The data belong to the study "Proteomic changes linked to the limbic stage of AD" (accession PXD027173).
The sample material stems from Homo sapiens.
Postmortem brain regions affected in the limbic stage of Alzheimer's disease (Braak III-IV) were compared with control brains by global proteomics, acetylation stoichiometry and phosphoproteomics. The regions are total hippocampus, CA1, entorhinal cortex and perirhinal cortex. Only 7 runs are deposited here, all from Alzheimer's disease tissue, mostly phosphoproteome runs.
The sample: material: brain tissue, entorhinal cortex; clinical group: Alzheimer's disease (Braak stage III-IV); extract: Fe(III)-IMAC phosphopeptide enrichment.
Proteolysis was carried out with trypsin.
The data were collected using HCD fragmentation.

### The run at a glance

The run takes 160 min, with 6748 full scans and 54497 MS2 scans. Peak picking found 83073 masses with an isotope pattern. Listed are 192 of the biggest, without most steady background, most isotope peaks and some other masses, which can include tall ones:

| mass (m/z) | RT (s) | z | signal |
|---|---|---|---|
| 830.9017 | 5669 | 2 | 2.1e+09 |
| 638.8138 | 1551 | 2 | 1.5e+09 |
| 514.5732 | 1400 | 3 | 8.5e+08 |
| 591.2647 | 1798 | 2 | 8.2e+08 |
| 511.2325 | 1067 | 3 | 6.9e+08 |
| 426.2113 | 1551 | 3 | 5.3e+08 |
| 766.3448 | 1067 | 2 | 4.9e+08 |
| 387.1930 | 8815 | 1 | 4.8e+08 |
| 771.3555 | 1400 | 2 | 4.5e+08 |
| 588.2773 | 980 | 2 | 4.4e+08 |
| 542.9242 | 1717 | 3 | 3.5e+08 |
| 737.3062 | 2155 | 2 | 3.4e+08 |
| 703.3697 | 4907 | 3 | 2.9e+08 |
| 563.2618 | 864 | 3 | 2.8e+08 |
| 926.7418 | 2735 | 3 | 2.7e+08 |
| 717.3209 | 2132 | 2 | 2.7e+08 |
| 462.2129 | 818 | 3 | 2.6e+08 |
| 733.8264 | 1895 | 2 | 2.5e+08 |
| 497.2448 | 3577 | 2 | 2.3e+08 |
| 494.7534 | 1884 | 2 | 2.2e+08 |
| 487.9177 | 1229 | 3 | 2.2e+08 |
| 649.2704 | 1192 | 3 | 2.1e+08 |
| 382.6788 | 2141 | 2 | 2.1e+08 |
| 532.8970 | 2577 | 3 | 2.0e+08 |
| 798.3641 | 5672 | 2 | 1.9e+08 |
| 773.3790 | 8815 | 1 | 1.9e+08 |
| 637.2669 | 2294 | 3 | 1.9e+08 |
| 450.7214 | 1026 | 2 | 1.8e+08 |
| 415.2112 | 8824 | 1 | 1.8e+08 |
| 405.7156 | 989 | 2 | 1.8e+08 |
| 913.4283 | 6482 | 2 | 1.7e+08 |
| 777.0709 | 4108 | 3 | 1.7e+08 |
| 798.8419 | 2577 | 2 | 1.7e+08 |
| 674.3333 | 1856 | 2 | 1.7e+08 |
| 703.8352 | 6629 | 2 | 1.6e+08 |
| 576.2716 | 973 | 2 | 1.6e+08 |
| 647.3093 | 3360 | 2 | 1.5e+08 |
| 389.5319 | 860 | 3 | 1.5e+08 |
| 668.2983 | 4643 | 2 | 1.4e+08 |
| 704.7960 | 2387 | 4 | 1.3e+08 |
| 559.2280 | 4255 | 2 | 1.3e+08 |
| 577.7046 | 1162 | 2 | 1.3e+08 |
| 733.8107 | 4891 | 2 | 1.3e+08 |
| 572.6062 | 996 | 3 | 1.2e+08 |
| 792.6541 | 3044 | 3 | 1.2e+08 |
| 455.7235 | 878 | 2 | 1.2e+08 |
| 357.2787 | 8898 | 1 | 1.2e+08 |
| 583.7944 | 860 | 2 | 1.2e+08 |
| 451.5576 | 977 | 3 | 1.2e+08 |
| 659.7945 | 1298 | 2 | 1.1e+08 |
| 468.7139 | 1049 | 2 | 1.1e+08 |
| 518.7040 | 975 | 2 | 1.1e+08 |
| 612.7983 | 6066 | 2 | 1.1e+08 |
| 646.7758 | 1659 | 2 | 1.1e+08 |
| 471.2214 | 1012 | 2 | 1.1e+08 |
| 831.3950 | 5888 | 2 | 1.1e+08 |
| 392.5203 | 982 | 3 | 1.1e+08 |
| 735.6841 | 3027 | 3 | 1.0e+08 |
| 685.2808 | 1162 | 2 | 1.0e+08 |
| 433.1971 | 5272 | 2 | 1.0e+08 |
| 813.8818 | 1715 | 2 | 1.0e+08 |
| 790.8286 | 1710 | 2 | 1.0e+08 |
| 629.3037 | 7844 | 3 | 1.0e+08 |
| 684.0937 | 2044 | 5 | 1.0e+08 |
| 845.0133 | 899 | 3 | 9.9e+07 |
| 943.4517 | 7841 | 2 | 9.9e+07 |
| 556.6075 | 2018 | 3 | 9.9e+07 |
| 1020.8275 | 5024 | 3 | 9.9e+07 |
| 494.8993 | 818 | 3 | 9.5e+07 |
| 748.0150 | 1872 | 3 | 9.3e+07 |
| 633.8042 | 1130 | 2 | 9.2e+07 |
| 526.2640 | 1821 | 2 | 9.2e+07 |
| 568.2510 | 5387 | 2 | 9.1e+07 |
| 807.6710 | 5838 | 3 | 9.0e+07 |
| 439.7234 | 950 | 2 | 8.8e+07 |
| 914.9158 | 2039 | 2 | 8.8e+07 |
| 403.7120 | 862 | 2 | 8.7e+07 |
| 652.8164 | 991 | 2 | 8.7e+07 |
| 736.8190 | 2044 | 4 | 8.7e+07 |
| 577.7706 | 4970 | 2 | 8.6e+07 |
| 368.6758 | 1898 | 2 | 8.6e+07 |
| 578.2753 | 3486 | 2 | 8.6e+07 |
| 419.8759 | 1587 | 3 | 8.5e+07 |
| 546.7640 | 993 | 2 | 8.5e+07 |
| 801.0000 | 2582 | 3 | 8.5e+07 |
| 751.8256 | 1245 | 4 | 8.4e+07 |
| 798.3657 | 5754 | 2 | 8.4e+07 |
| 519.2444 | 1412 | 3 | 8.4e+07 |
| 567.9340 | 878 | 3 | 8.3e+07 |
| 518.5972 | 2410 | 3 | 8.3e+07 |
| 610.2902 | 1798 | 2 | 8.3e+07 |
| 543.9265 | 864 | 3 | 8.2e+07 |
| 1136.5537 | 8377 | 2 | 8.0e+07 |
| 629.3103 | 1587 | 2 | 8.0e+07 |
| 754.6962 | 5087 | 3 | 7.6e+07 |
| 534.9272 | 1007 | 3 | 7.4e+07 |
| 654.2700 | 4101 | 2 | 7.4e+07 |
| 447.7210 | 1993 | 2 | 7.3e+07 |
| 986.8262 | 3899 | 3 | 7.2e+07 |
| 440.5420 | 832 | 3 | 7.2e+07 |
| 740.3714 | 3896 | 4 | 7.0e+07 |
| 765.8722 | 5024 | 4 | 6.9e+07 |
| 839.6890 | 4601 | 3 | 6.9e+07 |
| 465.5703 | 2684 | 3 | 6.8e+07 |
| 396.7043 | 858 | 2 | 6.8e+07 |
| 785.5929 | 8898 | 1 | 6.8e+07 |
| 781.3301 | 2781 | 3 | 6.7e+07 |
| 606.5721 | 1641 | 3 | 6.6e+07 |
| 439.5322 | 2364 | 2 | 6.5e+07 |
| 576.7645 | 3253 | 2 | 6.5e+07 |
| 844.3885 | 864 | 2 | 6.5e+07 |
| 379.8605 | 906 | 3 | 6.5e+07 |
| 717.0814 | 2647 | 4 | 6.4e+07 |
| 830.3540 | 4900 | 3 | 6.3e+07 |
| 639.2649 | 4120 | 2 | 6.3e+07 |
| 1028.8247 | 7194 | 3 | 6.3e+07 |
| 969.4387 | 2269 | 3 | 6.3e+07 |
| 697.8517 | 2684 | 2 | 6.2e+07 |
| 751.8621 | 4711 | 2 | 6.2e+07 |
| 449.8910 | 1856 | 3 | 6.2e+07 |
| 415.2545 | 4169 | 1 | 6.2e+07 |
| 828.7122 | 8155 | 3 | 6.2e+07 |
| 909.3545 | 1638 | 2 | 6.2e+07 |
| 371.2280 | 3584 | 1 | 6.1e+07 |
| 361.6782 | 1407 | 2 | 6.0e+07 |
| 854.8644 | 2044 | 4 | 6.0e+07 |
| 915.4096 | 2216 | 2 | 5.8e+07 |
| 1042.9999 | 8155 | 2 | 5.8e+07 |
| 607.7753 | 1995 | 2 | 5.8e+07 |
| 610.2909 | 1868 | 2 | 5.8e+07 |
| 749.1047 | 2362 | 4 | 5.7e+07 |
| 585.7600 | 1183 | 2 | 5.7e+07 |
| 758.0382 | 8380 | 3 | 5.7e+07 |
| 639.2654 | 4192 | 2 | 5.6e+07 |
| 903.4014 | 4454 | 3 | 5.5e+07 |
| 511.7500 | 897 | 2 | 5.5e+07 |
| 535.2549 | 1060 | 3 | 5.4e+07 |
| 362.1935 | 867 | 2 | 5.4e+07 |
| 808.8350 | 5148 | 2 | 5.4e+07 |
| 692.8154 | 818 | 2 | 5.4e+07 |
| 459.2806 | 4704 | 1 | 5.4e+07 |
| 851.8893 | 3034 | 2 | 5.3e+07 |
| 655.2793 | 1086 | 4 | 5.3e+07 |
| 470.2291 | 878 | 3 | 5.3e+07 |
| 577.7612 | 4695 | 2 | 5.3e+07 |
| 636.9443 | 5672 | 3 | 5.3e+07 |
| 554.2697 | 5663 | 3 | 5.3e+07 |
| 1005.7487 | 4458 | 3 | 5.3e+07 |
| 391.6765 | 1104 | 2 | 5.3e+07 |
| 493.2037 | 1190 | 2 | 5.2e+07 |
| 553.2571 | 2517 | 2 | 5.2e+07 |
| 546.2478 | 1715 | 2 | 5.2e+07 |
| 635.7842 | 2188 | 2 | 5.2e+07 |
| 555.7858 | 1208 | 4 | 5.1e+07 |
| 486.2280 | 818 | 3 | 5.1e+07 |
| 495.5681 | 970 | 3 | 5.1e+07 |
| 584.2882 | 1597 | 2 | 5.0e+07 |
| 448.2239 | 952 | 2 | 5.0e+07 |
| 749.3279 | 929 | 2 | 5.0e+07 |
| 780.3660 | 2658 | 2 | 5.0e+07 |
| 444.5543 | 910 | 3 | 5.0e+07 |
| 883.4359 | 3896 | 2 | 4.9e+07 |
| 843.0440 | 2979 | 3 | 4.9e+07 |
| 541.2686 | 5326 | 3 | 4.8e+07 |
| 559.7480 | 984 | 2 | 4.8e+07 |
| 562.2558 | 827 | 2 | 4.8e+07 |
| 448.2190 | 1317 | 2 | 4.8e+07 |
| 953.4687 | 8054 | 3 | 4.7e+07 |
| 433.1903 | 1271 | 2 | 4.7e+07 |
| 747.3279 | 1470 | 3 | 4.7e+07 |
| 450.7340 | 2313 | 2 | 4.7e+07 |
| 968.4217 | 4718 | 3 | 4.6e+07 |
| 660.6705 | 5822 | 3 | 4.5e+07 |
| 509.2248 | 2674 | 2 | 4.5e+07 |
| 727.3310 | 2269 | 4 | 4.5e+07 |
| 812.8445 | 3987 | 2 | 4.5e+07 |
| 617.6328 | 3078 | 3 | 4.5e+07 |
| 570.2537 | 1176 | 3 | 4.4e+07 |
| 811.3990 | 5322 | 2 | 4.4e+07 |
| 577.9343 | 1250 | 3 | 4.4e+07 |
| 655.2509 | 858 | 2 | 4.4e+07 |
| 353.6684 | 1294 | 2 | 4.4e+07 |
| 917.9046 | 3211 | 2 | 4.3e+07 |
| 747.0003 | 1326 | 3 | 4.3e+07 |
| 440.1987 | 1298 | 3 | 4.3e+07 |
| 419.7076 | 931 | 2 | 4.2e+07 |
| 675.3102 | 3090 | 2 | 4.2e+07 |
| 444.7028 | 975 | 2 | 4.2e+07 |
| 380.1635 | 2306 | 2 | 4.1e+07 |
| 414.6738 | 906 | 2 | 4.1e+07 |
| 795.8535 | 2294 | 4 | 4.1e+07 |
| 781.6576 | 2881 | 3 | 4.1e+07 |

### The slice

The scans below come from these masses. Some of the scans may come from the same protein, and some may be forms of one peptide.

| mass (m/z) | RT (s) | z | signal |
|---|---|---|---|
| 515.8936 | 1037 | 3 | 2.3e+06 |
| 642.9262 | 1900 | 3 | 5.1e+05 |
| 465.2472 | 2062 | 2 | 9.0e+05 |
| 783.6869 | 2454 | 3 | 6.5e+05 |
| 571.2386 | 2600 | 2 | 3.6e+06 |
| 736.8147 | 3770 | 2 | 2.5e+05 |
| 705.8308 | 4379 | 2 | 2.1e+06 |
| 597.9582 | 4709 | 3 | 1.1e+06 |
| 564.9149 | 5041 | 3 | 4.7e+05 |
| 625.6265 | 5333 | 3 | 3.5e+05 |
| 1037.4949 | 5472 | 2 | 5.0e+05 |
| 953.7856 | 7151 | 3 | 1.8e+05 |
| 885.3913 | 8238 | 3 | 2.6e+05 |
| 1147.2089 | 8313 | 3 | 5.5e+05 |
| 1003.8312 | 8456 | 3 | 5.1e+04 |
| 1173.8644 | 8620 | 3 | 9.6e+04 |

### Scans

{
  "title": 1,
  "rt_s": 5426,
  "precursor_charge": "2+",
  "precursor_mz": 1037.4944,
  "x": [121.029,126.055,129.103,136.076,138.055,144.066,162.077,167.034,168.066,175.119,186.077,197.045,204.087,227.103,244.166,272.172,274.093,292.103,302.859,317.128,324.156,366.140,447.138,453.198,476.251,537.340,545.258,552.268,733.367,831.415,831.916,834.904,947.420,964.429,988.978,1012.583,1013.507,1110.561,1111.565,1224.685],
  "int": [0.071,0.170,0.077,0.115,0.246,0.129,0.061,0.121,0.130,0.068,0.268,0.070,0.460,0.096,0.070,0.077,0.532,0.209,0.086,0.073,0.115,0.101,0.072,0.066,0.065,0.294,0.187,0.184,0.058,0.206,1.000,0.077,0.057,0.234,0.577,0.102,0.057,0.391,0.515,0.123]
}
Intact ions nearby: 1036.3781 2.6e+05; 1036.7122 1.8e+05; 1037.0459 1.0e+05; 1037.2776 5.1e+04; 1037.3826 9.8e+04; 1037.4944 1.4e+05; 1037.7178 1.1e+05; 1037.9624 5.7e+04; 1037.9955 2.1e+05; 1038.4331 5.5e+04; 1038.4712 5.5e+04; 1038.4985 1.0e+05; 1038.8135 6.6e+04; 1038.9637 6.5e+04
Peaks accounted for: 129.103 (y1-H2O), 244.166 (y2), 537.340 (y5), 831.415 (y15++), 964.429 (b9), 1012.583 (y10-H3PO4), 1013.507 (y9), 1110.561 (y10), 1111.565 (y10 M+1)
Possible sequences:
1. EGPEPPEEVPPPTT[Phospho]PPVPK (confidence 70%)
2. EGPEPPEEVPPPT[Phospho]TPPVPK (confidence 15%)

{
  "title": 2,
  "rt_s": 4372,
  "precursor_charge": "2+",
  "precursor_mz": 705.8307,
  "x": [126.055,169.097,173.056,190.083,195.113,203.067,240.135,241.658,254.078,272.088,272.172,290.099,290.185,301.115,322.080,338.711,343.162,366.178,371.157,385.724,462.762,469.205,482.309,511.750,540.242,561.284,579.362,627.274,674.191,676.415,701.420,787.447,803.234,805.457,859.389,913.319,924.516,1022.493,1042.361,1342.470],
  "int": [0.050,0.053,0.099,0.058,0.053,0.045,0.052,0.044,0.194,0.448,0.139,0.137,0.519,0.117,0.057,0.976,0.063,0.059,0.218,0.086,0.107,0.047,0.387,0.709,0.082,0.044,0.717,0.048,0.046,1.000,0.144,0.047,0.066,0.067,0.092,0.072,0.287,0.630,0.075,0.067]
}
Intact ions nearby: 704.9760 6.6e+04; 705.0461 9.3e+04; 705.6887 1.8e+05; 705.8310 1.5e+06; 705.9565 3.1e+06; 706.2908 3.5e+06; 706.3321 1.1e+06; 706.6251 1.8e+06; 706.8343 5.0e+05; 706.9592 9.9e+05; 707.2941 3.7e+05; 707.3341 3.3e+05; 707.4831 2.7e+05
Peaks accounted for: 203.067 (b2), 272.088 (b3-H2O), 290.099 (b3), 322.080 (internal-PGS[Phospho]), 371.157 (b4-H2O), 385.724 (y8-H3PO4++), 462.762 (y10-H3PO4++), 511.750 (y10++), 561.284 (y11++), 701.420 (y7), 924.516 (y10-H3PO4), 1022.493 (y10)
Possible sequences:
1. DSSVPGS[Phospho]PSSIVAK (confidence 90%)

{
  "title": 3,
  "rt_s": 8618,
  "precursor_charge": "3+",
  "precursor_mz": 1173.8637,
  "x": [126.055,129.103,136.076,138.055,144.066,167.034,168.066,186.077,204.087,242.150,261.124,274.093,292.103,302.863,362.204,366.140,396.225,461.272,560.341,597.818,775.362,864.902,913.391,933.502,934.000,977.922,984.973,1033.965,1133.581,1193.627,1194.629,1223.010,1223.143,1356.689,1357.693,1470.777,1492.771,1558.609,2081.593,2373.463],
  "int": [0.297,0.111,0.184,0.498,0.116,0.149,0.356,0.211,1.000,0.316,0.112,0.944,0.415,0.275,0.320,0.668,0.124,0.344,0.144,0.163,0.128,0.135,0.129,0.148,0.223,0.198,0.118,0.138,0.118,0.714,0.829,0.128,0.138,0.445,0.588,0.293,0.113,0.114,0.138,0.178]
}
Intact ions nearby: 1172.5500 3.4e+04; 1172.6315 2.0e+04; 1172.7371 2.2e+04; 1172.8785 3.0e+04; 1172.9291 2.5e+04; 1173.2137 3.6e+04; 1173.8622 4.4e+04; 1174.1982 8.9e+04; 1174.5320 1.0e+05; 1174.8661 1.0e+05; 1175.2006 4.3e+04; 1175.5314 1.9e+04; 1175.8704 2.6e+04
Peaks accounted for: 129.103 (y1-H2O), 136.076 (Y immonium), 242.150 (b2), 362.204 (y3), 396.225 (internal-PGLQ), 461.272 (y4), 560.341 (y5), 775.362 (b7-H3PO4), 933.502 (y8), 1193.627 (y10), 1194.629 (y10 M+1), 1356.689 (y11), 1357.693 (y11 M+1)
Possible sequences:
1. LQSTEFS[Phospho]PSGSETGS[Phospho]PGLQIYPYEMLVVTNK (confidence 40%)
2. LQS[Phospho]TEFSPSGSETGS[Phospho]PGLQIYPYEMLVVTNK (confidence 10%)
3. LQSTEFS[Phospho]PS[Phospho]GSETGSPGLQIYPYEMLVVTNK (confidence 5%)
4. LQSTEFS[Phospho]PSGS[Phospho]ETGSPGLQIYPYEMLVVTNK (confidence 5%)

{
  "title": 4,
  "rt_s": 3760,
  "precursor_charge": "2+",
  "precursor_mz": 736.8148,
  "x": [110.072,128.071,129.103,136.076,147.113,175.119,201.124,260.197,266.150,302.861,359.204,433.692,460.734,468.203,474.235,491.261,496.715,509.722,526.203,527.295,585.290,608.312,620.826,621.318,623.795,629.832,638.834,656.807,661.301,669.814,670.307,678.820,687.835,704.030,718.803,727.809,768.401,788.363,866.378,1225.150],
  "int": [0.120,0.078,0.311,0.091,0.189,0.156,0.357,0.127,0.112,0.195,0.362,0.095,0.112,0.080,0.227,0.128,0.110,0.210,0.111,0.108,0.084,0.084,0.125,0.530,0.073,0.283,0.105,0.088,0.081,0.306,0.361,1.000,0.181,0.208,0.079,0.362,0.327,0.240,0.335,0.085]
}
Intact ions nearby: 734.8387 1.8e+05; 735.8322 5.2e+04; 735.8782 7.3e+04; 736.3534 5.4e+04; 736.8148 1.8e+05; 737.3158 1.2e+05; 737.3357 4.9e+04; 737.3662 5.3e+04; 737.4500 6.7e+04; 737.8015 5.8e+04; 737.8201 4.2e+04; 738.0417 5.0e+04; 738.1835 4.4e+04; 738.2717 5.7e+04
Peaks accounted for: 175.119 (y1), 359.204 (y3), 433.692 (y8++), 468.203 (y9-H3PO4++), 526.203 (y4), 527.295 (y5-H3PO4), 623.795 (y12-H3PO4++), 727.809 (precursor-H2O++), 768.401 (y8-H3PO4), 866.378 (y8)
Possible sequences:
1. QPLTS[Phospho]PGSVS[Phospho]PSR (confidence 95%)

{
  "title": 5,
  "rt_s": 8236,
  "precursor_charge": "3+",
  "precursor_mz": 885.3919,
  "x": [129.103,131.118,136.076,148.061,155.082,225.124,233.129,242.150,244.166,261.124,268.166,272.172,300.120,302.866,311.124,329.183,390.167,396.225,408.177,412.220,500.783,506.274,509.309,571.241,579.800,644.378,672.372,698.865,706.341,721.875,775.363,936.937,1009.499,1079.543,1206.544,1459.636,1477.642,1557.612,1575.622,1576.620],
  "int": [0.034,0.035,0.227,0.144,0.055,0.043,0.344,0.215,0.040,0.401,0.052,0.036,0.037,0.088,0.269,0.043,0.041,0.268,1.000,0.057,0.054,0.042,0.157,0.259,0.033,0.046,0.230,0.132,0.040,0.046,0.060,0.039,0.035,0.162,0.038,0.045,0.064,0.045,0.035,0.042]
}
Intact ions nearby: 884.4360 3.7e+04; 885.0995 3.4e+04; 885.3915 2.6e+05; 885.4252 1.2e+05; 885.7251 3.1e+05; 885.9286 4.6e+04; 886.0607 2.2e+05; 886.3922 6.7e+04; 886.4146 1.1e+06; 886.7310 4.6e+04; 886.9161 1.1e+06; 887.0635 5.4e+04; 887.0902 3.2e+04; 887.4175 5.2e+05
Peaks accounted for: 136.076 (Y immonium), 148.061 (y1), 155.082 (internal-PG), 225.124 (b2-NH3), 233.129 (internal-YP-CO), 242.150 (b2), 261.124 (internal-YP), 268.166 (internal-PGL), 311.124 (y2), 329.183 (b3), 390.167 (y3-H2O), 396.225 (internal-PGLQ), 408.177 (y3), 412.220 (b4-H2O), 509.309 (internal-PGLQI), 571.241 (y4), 672.372 (internal-PGLQIY), 706.341 (b6), 775.363 (b7-H3PO4), 1079.543 (y9), 1477.642 (b15-H3PO4), 1557.612 (b15-H2O), 1575.622 (b15), 1576.620 (b15 M+1)
Possible sequences:
1. LQSTEFS[Phospho]PSGSETGSPGLQIYPYE (confidence 60%)
2. LQSTEFSPSGS[Phospho]ETGSPGLQIYPYE (confidence 10%)
3. LQSTEFSPS[Phospho]GSETGSPGLQIYPYE (confidence 5%)
4. LQSTEFSPSGSETGS[Phospho]PGLQIYPYE (confidence 5%)

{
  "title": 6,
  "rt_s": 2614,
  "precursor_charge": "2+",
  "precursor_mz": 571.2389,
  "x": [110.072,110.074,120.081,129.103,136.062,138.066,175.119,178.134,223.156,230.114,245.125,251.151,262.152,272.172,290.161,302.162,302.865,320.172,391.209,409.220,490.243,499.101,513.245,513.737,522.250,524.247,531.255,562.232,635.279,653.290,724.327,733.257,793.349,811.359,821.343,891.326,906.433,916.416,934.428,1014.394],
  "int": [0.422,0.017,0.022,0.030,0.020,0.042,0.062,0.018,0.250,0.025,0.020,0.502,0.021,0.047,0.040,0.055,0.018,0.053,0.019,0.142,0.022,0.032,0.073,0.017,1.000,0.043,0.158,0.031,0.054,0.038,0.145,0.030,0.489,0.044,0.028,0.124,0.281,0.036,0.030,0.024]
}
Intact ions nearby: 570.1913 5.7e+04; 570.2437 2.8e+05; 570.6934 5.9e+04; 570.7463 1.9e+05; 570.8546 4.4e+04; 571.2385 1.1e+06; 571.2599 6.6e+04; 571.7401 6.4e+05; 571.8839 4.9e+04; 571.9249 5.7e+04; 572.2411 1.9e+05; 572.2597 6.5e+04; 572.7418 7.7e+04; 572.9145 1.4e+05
Peaks accounted for: 110.072 (H immonium), 120.081 (F immonium), 175.119 (y1), 223.156 (a2), 245.125 (y2-NH3), 251.151 (b2), 262.152 (y2), 320.172 (b3-H3PO4), 391.209 (b4-H3PO4), 409.220 (y3), 522.250 (precursor-H3PO4++), 524.247 (y4), 562.232 (precursor-H2O++), 635.279 (b6-H3PO4), 653.290 (y5), 724.327 (y6), 733.257 (b6), 793.349 (y7-H3PO4), 891.326 (y7), 906.433 (y8-H3PO4)
Possible sequences:
1. HLS[Phospho]AEDFSR (confidence 99%)

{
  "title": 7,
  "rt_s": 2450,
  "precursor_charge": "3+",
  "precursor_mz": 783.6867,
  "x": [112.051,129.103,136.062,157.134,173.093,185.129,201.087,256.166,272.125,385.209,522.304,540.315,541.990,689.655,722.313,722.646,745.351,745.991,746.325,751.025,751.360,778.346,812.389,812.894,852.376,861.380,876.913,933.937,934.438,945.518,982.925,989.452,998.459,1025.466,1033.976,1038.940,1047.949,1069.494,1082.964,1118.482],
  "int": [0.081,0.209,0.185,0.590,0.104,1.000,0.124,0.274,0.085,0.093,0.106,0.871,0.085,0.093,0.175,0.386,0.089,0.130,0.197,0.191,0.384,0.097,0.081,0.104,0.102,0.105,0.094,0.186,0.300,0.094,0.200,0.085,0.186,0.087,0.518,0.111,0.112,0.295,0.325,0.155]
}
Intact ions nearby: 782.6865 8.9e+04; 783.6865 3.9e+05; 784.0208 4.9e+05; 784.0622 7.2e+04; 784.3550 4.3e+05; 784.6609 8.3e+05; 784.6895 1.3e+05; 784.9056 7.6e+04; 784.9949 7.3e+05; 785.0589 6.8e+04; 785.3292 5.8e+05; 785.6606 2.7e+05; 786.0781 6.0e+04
Peaks accounted for: 129.103 (y1-H2O), 157.134 (a2), 173.093 (internal-AE-CO), 185.129 (b2), 201.087 (internal-AE), 256.166 (b3), 272.125 (internal-AAE), 385.209 (b4), 540.315 (y5), 722.313 (y18+++), 722.646 (y18+++ M+1), 745.991 (y19+++), 746.325 (y19+++ M+1), 751.025 (precursor-H3PO4+++), 751.360 (precursor-H3PO4+++ M+1), 812.389 (y14-H3PO4++), 812.894 (y14-H3PO4++ M+1), 852.376 (y14-H2O++), 861.380 (y14++), 876.913 (y15-H3PO4++), 933.937 (y16-H3PO4++), 934.438 (y16-H3PO4++ M+1), 945.518 (y8), 982.925 (y16++), 998.459 (y17-H3PO4++), 1033.976 (y18-H3PO4++), 1038.940 (y17-NH3++), 1069.494 (y19-H3PO4++), 1082.964 (y18++), 1118.482 (y19++)
Possible sequences:
1. IAAENEEDEHS[Phospho]VNYKPPAQK (confidence 90%)

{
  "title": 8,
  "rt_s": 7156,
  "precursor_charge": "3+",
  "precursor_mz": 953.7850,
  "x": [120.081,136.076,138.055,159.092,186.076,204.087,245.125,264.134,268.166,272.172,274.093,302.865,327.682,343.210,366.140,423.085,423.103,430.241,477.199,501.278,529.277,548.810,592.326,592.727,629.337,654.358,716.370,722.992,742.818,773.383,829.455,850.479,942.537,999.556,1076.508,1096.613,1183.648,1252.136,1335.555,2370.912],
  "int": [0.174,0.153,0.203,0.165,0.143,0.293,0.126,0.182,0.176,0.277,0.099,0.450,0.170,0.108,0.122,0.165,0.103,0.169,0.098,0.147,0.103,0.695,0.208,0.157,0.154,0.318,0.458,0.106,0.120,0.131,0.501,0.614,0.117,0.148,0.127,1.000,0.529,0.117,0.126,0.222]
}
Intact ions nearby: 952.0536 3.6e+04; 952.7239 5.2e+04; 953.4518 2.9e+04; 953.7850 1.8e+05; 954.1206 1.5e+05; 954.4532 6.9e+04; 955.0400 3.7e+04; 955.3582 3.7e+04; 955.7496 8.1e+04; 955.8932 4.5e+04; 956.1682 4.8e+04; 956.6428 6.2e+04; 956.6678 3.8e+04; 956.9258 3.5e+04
Peaks accounted for: 159.092 (W immonium), 268.166 (internal-PGI), 272.172 (y2), 343.210 (y3), 430.241 (y4), 501.278 (y5), 548.810 (y11++), 592.326 (y12++), 629.337 (y6), 716.370 (y7), 829.455 (y8), 942.537 (y9), 999.556 (y10), 1096.613 (y11), 1183.648 (y12)
Possible sequences:
1. STS[Phospho]PPPSPEVWADSRSPGIISQASAPR with an M+2 precursor (confidence 30%)
2. STSPPPS[Phospho]PEVWADSRSPGIISQASAPR with an M+2 precursor (confidence 25%)
3. S[Phospho]TSPPPSPEVWADSRSPGIISQASAPR with an M+2 precursor (confidence 10%)
4. STSPPPSPEVWADSRS[Phospho]PGIISQASAPR with an M+2 precursor (confidence 10%)

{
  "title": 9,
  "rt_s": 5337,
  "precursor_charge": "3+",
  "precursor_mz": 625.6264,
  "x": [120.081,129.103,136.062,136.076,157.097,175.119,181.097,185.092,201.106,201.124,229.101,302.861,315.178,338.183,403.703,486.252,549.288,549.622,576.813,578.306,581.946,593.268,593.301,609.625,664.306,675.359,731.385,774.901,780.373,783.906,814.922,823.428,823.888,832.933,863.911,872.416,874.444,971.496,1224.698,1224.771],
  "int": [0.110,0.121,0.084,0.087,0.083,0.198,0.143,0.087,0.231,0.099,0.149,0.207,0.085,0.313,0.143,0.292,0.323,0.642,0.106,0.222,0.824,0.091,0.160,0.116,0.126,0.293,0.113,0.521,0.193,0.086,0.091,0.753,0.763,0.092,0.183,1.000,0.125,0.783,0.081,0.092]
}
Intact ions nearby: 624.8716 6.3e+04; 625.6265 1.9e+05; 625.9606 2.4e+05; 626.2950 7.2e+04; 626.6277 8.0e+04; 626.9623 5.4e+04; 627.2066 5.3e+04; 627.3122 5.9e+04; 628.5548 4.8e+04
Peaks accounted for: 157.097 (internal-PS-CO), 175.119 (y1), 185.092 (internal-PS), 201.106 (a2), 201.124 (internal-LS), 229.101 (b2), 315.178 (internal-SAR), 403.703 (b8-H3PO4++), 486.252 (y8++), 581.946 (y15+++), 664.306 (y5), 731.385 (y13-H3PO4++), 774.901 (y14-H3PO4++), 780.373 (y13++), 823.428 (y15-H3PO4++), 823.888 (y14++), 863.911 (y15-NH3++), 872.416 (y15++), 874.444 (y7), 971.496 (y8)
Possible sequences:
1. MPSARPPS[Phospho]PPLSSWER (confidence 90%)

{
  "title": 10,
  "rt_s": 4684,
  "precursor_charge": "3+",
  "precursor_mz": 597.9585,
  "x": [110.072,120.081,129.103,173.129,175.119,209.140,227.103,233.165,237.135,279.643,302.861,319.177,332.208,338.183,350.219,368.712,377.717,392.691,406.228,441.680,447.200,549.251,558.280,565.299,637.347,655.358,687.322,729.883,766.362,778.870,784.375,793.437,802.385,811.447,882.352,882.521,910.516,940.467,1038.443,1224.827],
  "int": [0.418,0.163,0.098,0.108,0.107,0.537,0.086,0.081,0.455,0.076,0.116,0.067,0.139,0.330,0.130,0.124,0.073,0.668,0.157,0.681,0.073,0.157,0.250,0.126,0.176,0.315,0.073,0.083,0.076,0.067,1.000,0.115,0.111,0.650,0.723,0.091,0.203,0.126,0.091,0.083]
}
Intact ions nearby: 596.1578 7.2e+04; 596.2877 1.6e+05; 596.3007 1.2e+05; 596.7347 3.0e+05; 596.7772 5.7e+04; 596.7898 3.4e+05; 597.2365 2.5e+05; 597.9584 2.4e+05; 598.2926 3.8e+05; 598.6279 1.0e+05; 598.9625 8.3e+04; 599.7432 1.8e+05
Peaks accounted for: 110.072 (H immonium), 120.081 (F immonium), 175.119 (y1), 209.140 (a2), 227.103 (internal-PE), 237.135 (b2), 279.643 (y4-H3PO4++), 319.177 (b6-H2O++), 332.208 (b3-H2O), 338.183 (y2), 350.219 (b3), 368.712 (b7-H2O++), 377.717 (b7++), 392.691 (y6-H3PO4++), 406.228 (b8++), 441.680 (y6++), 558.280 (y4-H3PO4), 565.299 (precursor-H3PO4+++), 655.358 (b6), 687.322 (y5-H3PO4), 784.375 (y6-H3PO4), 793.437 (b8-H2O), 811.447 (b8), 882.352 (y6), 882.521 (a9), 910.516 (b9), 940.467 (y8-H3PO4), 1038.443 (y8)
Possible sequences:
1. HVLFGTVGVPEHT[Phospho]YR (confidence 98%)

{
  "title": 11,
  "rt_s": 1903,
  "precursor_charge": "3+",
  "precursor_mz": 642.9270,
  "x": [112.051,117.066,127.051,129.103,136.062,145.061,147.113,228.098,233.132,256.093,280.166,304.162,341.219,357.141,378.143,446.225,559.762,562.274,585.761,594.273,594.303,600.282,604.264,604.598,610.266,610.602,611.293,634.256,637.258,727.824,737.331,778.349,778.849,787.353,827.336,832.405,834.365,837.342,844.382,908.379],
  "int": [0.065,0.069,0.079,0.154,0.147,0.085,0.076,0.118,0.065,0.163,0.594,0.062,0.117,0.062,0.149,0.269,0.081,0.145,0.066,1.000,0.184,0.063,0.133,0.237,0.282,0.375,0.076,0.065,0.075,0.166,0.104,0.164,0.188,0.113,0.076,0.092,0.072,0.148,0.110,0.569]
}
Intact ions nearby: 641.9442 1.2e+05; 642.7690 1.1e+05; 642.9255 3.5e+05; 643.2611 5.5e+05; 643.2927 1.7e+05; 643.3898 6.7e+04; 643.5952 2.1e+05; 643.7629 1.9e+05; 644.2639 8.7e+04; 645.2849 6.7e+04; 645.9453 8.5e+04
Peaks accounted for: 117.066 (a2), 127.051 (b2-H2O), 129.103 (y1-H2O), 145.061 (b2), 147.113 (y1), 256.093 (b3-H2O), 357.141 (b4-H2O), 446.225 (y4), 600.282 (y11++), 610.266 (precursor-H3PO4+++), 610.602 (precursor-H3PO4+++ M+1), 727.824 (y14-H3PO4++), 778.349 (y15-H3PO4++), 778.849 (y15-H3PO4++ M+1), 827.336 (y15++), 832.405 (y8)
Possible sequences:
1. GSETGS[Phospho]ETHESDLAPSDK (confidence 75%)
2. GSETGSET[Phospho]HESDLAPSDK (confidence 10%)

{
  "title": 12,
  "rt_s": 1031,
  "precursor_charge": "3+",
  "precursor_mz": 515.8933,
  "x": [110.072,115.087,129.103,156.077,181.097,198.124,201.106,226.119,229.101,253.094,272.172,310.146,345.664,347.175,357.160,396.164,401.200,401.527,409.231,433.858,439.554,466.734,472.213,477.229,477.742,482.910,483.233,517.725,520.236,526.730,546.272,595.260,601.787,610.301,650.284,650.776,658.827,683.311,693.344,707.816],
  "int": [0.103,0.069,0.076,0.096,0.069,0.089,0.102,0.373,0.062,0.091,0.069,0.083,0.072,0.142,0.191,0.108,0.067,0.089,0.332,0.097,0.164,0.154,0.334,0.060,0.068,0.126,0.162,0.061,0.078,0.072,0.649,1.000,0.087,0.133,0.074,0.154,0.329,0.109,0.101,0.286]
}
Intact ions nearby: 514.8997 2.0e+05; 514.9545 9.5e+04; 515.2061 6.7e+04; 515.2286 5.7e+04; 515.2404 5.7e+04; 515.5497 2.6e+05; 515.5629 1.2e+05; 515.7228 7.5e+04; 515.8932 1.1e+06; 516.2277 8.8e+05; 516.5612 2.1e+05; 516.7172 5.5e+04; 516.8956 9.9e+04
Peaks accounted for: 110.072 (H immonium), 156.077 (y1), 198.124 (internal-PQ-CO), 201.106 (a2), 226.119 (internal-PQ), 229.101 (b2), 357.160 (b3), 409.231 (y3), 472.213 (y12+++), 483.233 (precursor-H3PO4+++), 520.236 (b10-H3PO4++), 546.272 (y10-H3PO4++), 595.260 (y10++), 610.301 (y11-H3PO4++), 650.284 (y11-H2O++), 650.776 (y11-NH3++), 658.827 (y12-H3PO4++), 707.816 (y12++)
Possible sequences:
1. MPQPSSGRES[Phospho]PRH (confidence 80%)
2. MPQPSS[Phospho]GRESPRH (confidence 5%)

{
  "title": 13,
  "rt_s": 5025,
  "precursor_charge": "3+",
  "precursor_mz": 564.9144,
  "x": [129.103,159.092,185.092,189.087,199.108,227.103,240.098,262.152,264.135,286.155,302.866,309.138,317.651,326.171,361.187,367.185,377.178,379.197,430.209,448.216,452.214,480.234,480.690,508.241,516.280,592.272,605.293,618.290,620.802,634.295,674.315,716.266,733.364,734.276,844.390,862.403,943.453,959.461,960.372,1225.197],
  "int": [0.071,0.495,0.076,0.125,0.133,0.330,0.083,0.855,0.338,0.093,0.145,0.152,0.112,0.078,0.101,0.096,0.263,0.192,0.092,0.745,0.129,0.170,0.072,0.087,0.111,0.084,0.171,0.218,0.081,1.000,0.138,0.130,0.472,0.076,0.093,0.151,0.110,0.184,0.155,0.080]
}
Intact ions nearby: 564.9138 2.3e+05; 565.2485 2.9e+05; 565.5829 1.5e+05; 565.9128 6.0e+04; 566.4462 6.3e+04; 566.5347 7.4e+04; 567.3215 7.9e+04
Peaks accounted for: 159.092 (W immonium), 185.092 (internal-PS), 189.087 (b2), 199.108 (internal-PE-CO), 227.103 (internal-PE), 262.152 (y2), 286.155 (internal-VW), 309.138 (y5-NH3++), 317.651 (y5++), 326.171 (internal-PEV), 367.185 (y6++), 377.178 (y3), 379.197 (internal-PPPS), 430.209 (y4-H2O), 448.216 (y4), 452.214 (b5-H3PO4), 480.234 (y8++), 508.241 (internal-PPSPE), 605.293 (internal-PPPSPE), 620.802 (y11++), 634.295 (y5), 716.266 (b7-H2O), 733.364 (y6), 734.276 (b7), 844.390 (y7-H2O), 862.403 (y7), 959.461 (y8), 960.372 (b9)
Possible sequences:
1. STS[Phospho]PPPSPEVWADSR (confidence 95%)

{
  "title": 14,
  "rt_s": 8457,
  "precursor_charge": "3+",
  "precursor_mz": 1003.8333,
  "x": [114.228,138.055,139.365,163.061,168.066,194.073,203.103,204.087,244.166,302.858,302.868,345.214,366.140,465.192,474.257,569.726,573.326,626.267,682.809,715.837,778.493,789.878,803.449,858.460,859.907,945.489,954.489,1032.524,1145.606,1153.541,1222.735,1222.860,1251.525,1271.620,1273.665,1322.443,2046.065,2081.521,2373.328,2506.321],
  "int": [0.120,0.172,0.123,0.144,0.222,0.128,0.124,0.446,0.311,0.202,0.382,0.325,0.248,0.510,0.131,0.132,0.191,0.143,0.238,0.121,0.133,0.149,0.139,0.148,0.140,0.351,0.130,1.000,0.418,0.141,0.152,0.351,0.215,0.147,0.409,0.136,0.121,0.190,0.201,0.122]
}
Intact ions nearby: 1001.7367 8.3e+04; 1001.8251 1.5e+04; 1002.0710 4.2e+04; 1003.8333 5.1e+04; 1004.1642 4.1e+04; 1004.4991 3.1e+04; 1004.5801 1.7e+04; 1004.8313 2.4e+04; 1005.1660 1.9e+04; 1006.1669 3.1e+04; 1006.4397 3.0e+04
Peaks accounted for: 244.166 (y2), 345.214 (y3), 474.257 (y4), 573.326 (y5), 858.460 (y8), 945.489 (y9), 1032.524 (y10), 1145.606 (y11), 1153.541 (b12-H3PO4), 1251.525 (b12), 1273.665 (y12)
Possible sequences:
1. S[Phospho]GSGPTQDLNTILLTSAQLSSDVAVETPK (confidence 60%)
2. SGS[Phospho]GPTQDLNTILLTSAQLSSDVAVETPK (confidence 15%)
3. SGSGPT[Phospho]QDLNTILLTSAQLSSDVAVETPK (confidence 10%)

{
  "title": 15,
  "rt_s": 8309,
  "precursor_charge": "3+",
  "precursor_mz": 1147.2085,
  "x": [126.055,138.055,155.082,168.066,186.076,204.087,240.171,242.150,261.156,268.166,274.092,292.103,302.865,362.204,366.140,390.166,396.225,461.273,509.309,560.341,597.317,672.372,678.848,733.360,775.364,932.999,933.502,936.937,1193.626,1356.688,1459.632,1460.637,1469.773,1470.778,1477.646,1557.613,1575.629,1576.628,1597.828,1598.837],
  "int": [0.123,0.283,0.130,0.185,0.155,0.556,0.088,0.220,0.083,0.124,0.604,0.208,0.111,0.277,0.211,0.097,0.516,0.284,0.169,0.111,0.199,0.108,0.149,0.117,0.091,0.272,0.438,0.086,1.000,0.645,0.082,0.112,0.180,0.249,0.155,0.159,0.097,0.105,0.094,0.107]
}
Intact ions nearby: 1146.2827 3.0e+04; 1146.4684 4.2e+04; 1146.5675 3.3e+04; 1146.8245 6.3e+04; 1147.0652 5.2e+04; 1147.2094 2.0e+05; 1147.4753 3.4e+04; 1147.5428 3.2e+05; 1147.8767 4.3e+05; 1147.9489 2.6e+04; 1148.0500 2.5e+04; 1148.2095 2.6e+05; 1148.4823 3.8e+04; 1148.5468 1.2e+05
Peaks accounted for: 155.082 (internal-PG), 242.150 (b2), 261.156 (y2), 268.166 (internal-PGL), 362.204 (y3), 390.166 (internal-PYE), 396.225 (internal-PGLQ), 461.273 (y4), 509.309 (internal-PGLQI), 560.341 (y5), 597.317 (y10++), 672.372 (internal-PGLQIY), 678.848 (y11++), 733.360 (internal-PYEMLV), 775.364 (b7-H3PO4), 932.999 (y16++), 933.502 (y8), 1193.626 (y10), 1356.688 (y11), 1469.773 (y12), 1470.778 (y12 M+1), 1477.646 (b15-H3PO4), 1557.613 (b15-H2O), 1575.629 (b15), 1576.628 (b15 M+1), 1597.828 (y13), 1598.837 (y13 M+1)
Possible sequences:
1. LQSTEFS[Phospho]PSGSETGSPGLQIYPYEMLVVTNK (confidence 50%)
2. LQS[Phospho]TEFSPSGSETGSPGLQIYPYEMLVVTNK (confidence 15%)
3. LQST[Phospho]EFSPSGSETGSPGLQIYPYEMLVVTNK (confidence 5%)
4. LQSTEFSPS[Phospho]GSETGSPGLQIYPYEMLVVTNK (confidence 5%)

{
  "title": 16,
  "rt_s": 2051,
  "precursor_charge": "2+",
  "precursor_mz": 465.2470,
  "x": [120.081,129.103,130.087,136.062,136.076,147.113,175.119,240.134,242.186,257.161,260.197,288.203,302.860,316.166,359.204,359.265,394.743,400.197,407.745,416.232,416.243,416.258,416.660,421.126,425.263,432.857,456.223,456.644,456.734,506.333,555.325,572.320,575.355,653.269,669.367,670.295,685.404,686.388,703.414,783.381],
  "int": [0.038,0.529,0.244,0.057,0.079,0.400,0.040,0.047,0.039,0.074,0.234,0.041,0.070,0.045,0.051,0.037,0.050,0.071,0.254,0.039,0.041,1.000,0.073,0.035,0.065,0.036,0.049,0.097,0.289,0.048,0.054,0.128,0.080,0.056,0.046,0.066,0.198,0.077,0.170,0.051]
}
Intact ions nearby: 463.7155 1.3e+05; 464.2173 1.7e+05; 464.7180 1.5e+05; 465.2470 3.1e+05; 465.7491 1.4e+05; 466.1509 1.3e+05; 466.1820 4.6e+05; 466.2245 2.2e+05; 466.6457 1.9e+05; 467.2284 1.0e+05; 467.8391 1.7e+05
Peaks accounted for: 120.081 (F immonium), 129.103 (y1-H2O), 130.087 (y1-NH3), 147.113 (y1), 240.134 (b2-NH3), 242.186 (y2-H2O), 257.161 (b2), 260.197 (y2), 359.265 (y3), 416.258 (precursor-H3PO4++), 456.734 (precursor-NH3++), 506.333 (y4), 572.320 (b5-H3PO4), 575.355 (y5-H3PO4), 653.269 (b5-NH3), 670.295 (b5), 685.404 (b6-H3PO4), 703.414 (y6-H3PO4), 783.381 (b6)
Possible sequences:
1. KQS[Phospho]FVLK (confidence 99%)

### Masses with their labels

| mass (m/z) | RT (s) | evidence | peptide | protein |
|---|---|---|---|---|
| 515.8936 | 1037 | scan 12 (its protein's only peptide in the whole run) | MPQPSSGRES[Phospho]PRH (site uncertain) | NDUFV3 (rests on one peptide) |
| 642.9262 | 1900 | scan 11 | GSETGS[Phospho]ETHESDLAPSDK (site uncertain) | PRRC2A |
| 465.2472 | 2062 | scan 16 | KQS[Phospho]FVLK | ARHGDIA |
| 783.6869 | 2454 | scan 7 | IAAENEEDEHS[Phospho]VNYKPPAQK | ARHGDIA |
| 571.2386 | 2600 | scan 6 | HLS[Phospho]AEDFSR | DMTN |
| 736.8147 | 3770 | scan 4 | QPLTS[Phospho]PGSVS[Phospho]PSR | DMTN |
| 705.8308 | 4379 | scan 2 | DSSVPGS[Phospho]PSSIVAK | DMTN |
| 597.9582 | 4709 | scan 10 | HVLFGTVGVPEHT[Phospho]YR | THY1 |
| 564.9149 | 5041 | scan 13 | STS[Phospho]PPPSPEVWADSR | DMTN |
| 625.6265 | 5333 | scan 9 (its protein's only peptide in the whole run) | MPSARPPS[Phospho]PPLSSWER | KIF1C (rests on one peptide) |
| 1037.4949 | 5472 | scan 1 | EGPEPPEEVPPPTT[Phospho]PPVPK (site uncertain) | PRRC2A |
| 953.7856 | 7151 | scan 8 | STS[Phospho]PPPSPEVWADSRSPGIISQASAPR with an M+2 precursor (only a guess) | DMTN, if the peptide is right |
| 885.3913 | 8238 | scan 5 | LQSTEFS[Phospho]PSGSETGSPGLQIYPYE (uncertain) | a variant or close relative of DMTN, if the peptide is right |
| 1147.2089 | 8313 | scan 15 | LQSTEFS[Phospho]PSGSETGSPGLQIYPYEMLVVTNK (only a guess) | a variant or close relative of DMTN, if the peptide is right |
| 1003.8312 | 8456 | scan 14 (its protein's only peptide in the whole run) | S[Phospho]GSGPTQDLNTILLTSAQLSSDVAVETPK (site uncertain) | BMP2K (rests on one peptide) |
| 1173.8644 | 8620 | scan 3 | LQSTEFS[Phospho]PSGSETGS[Phospho]PGLQIYPYEMLVVTNK (only a guess) | a variant or close relative of DMTN, if the peptide is right |

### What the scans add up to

- Scans 1 and 11: 2 peptides of Protein PRRC2A (PRRC2A, P48634). These scans cover residues 597-615 and 1105-1122 of its 2157 residues.
- Scans 2, 4, 6 and 13: 4 peptides of Dematin (DMTN, Q08495). These scans cover residues 7-33, 90-104 and 370-378 of its 405 residues. Scans 3, 5, 8 and 15 may belong here too.
- Scans 7 and 16: 2 peptides of Rho GDP-dissociation inhibitor 1 (ARHGDIA, P52565). These scans cover residues 14-33 and 99-105 of its 204 residues.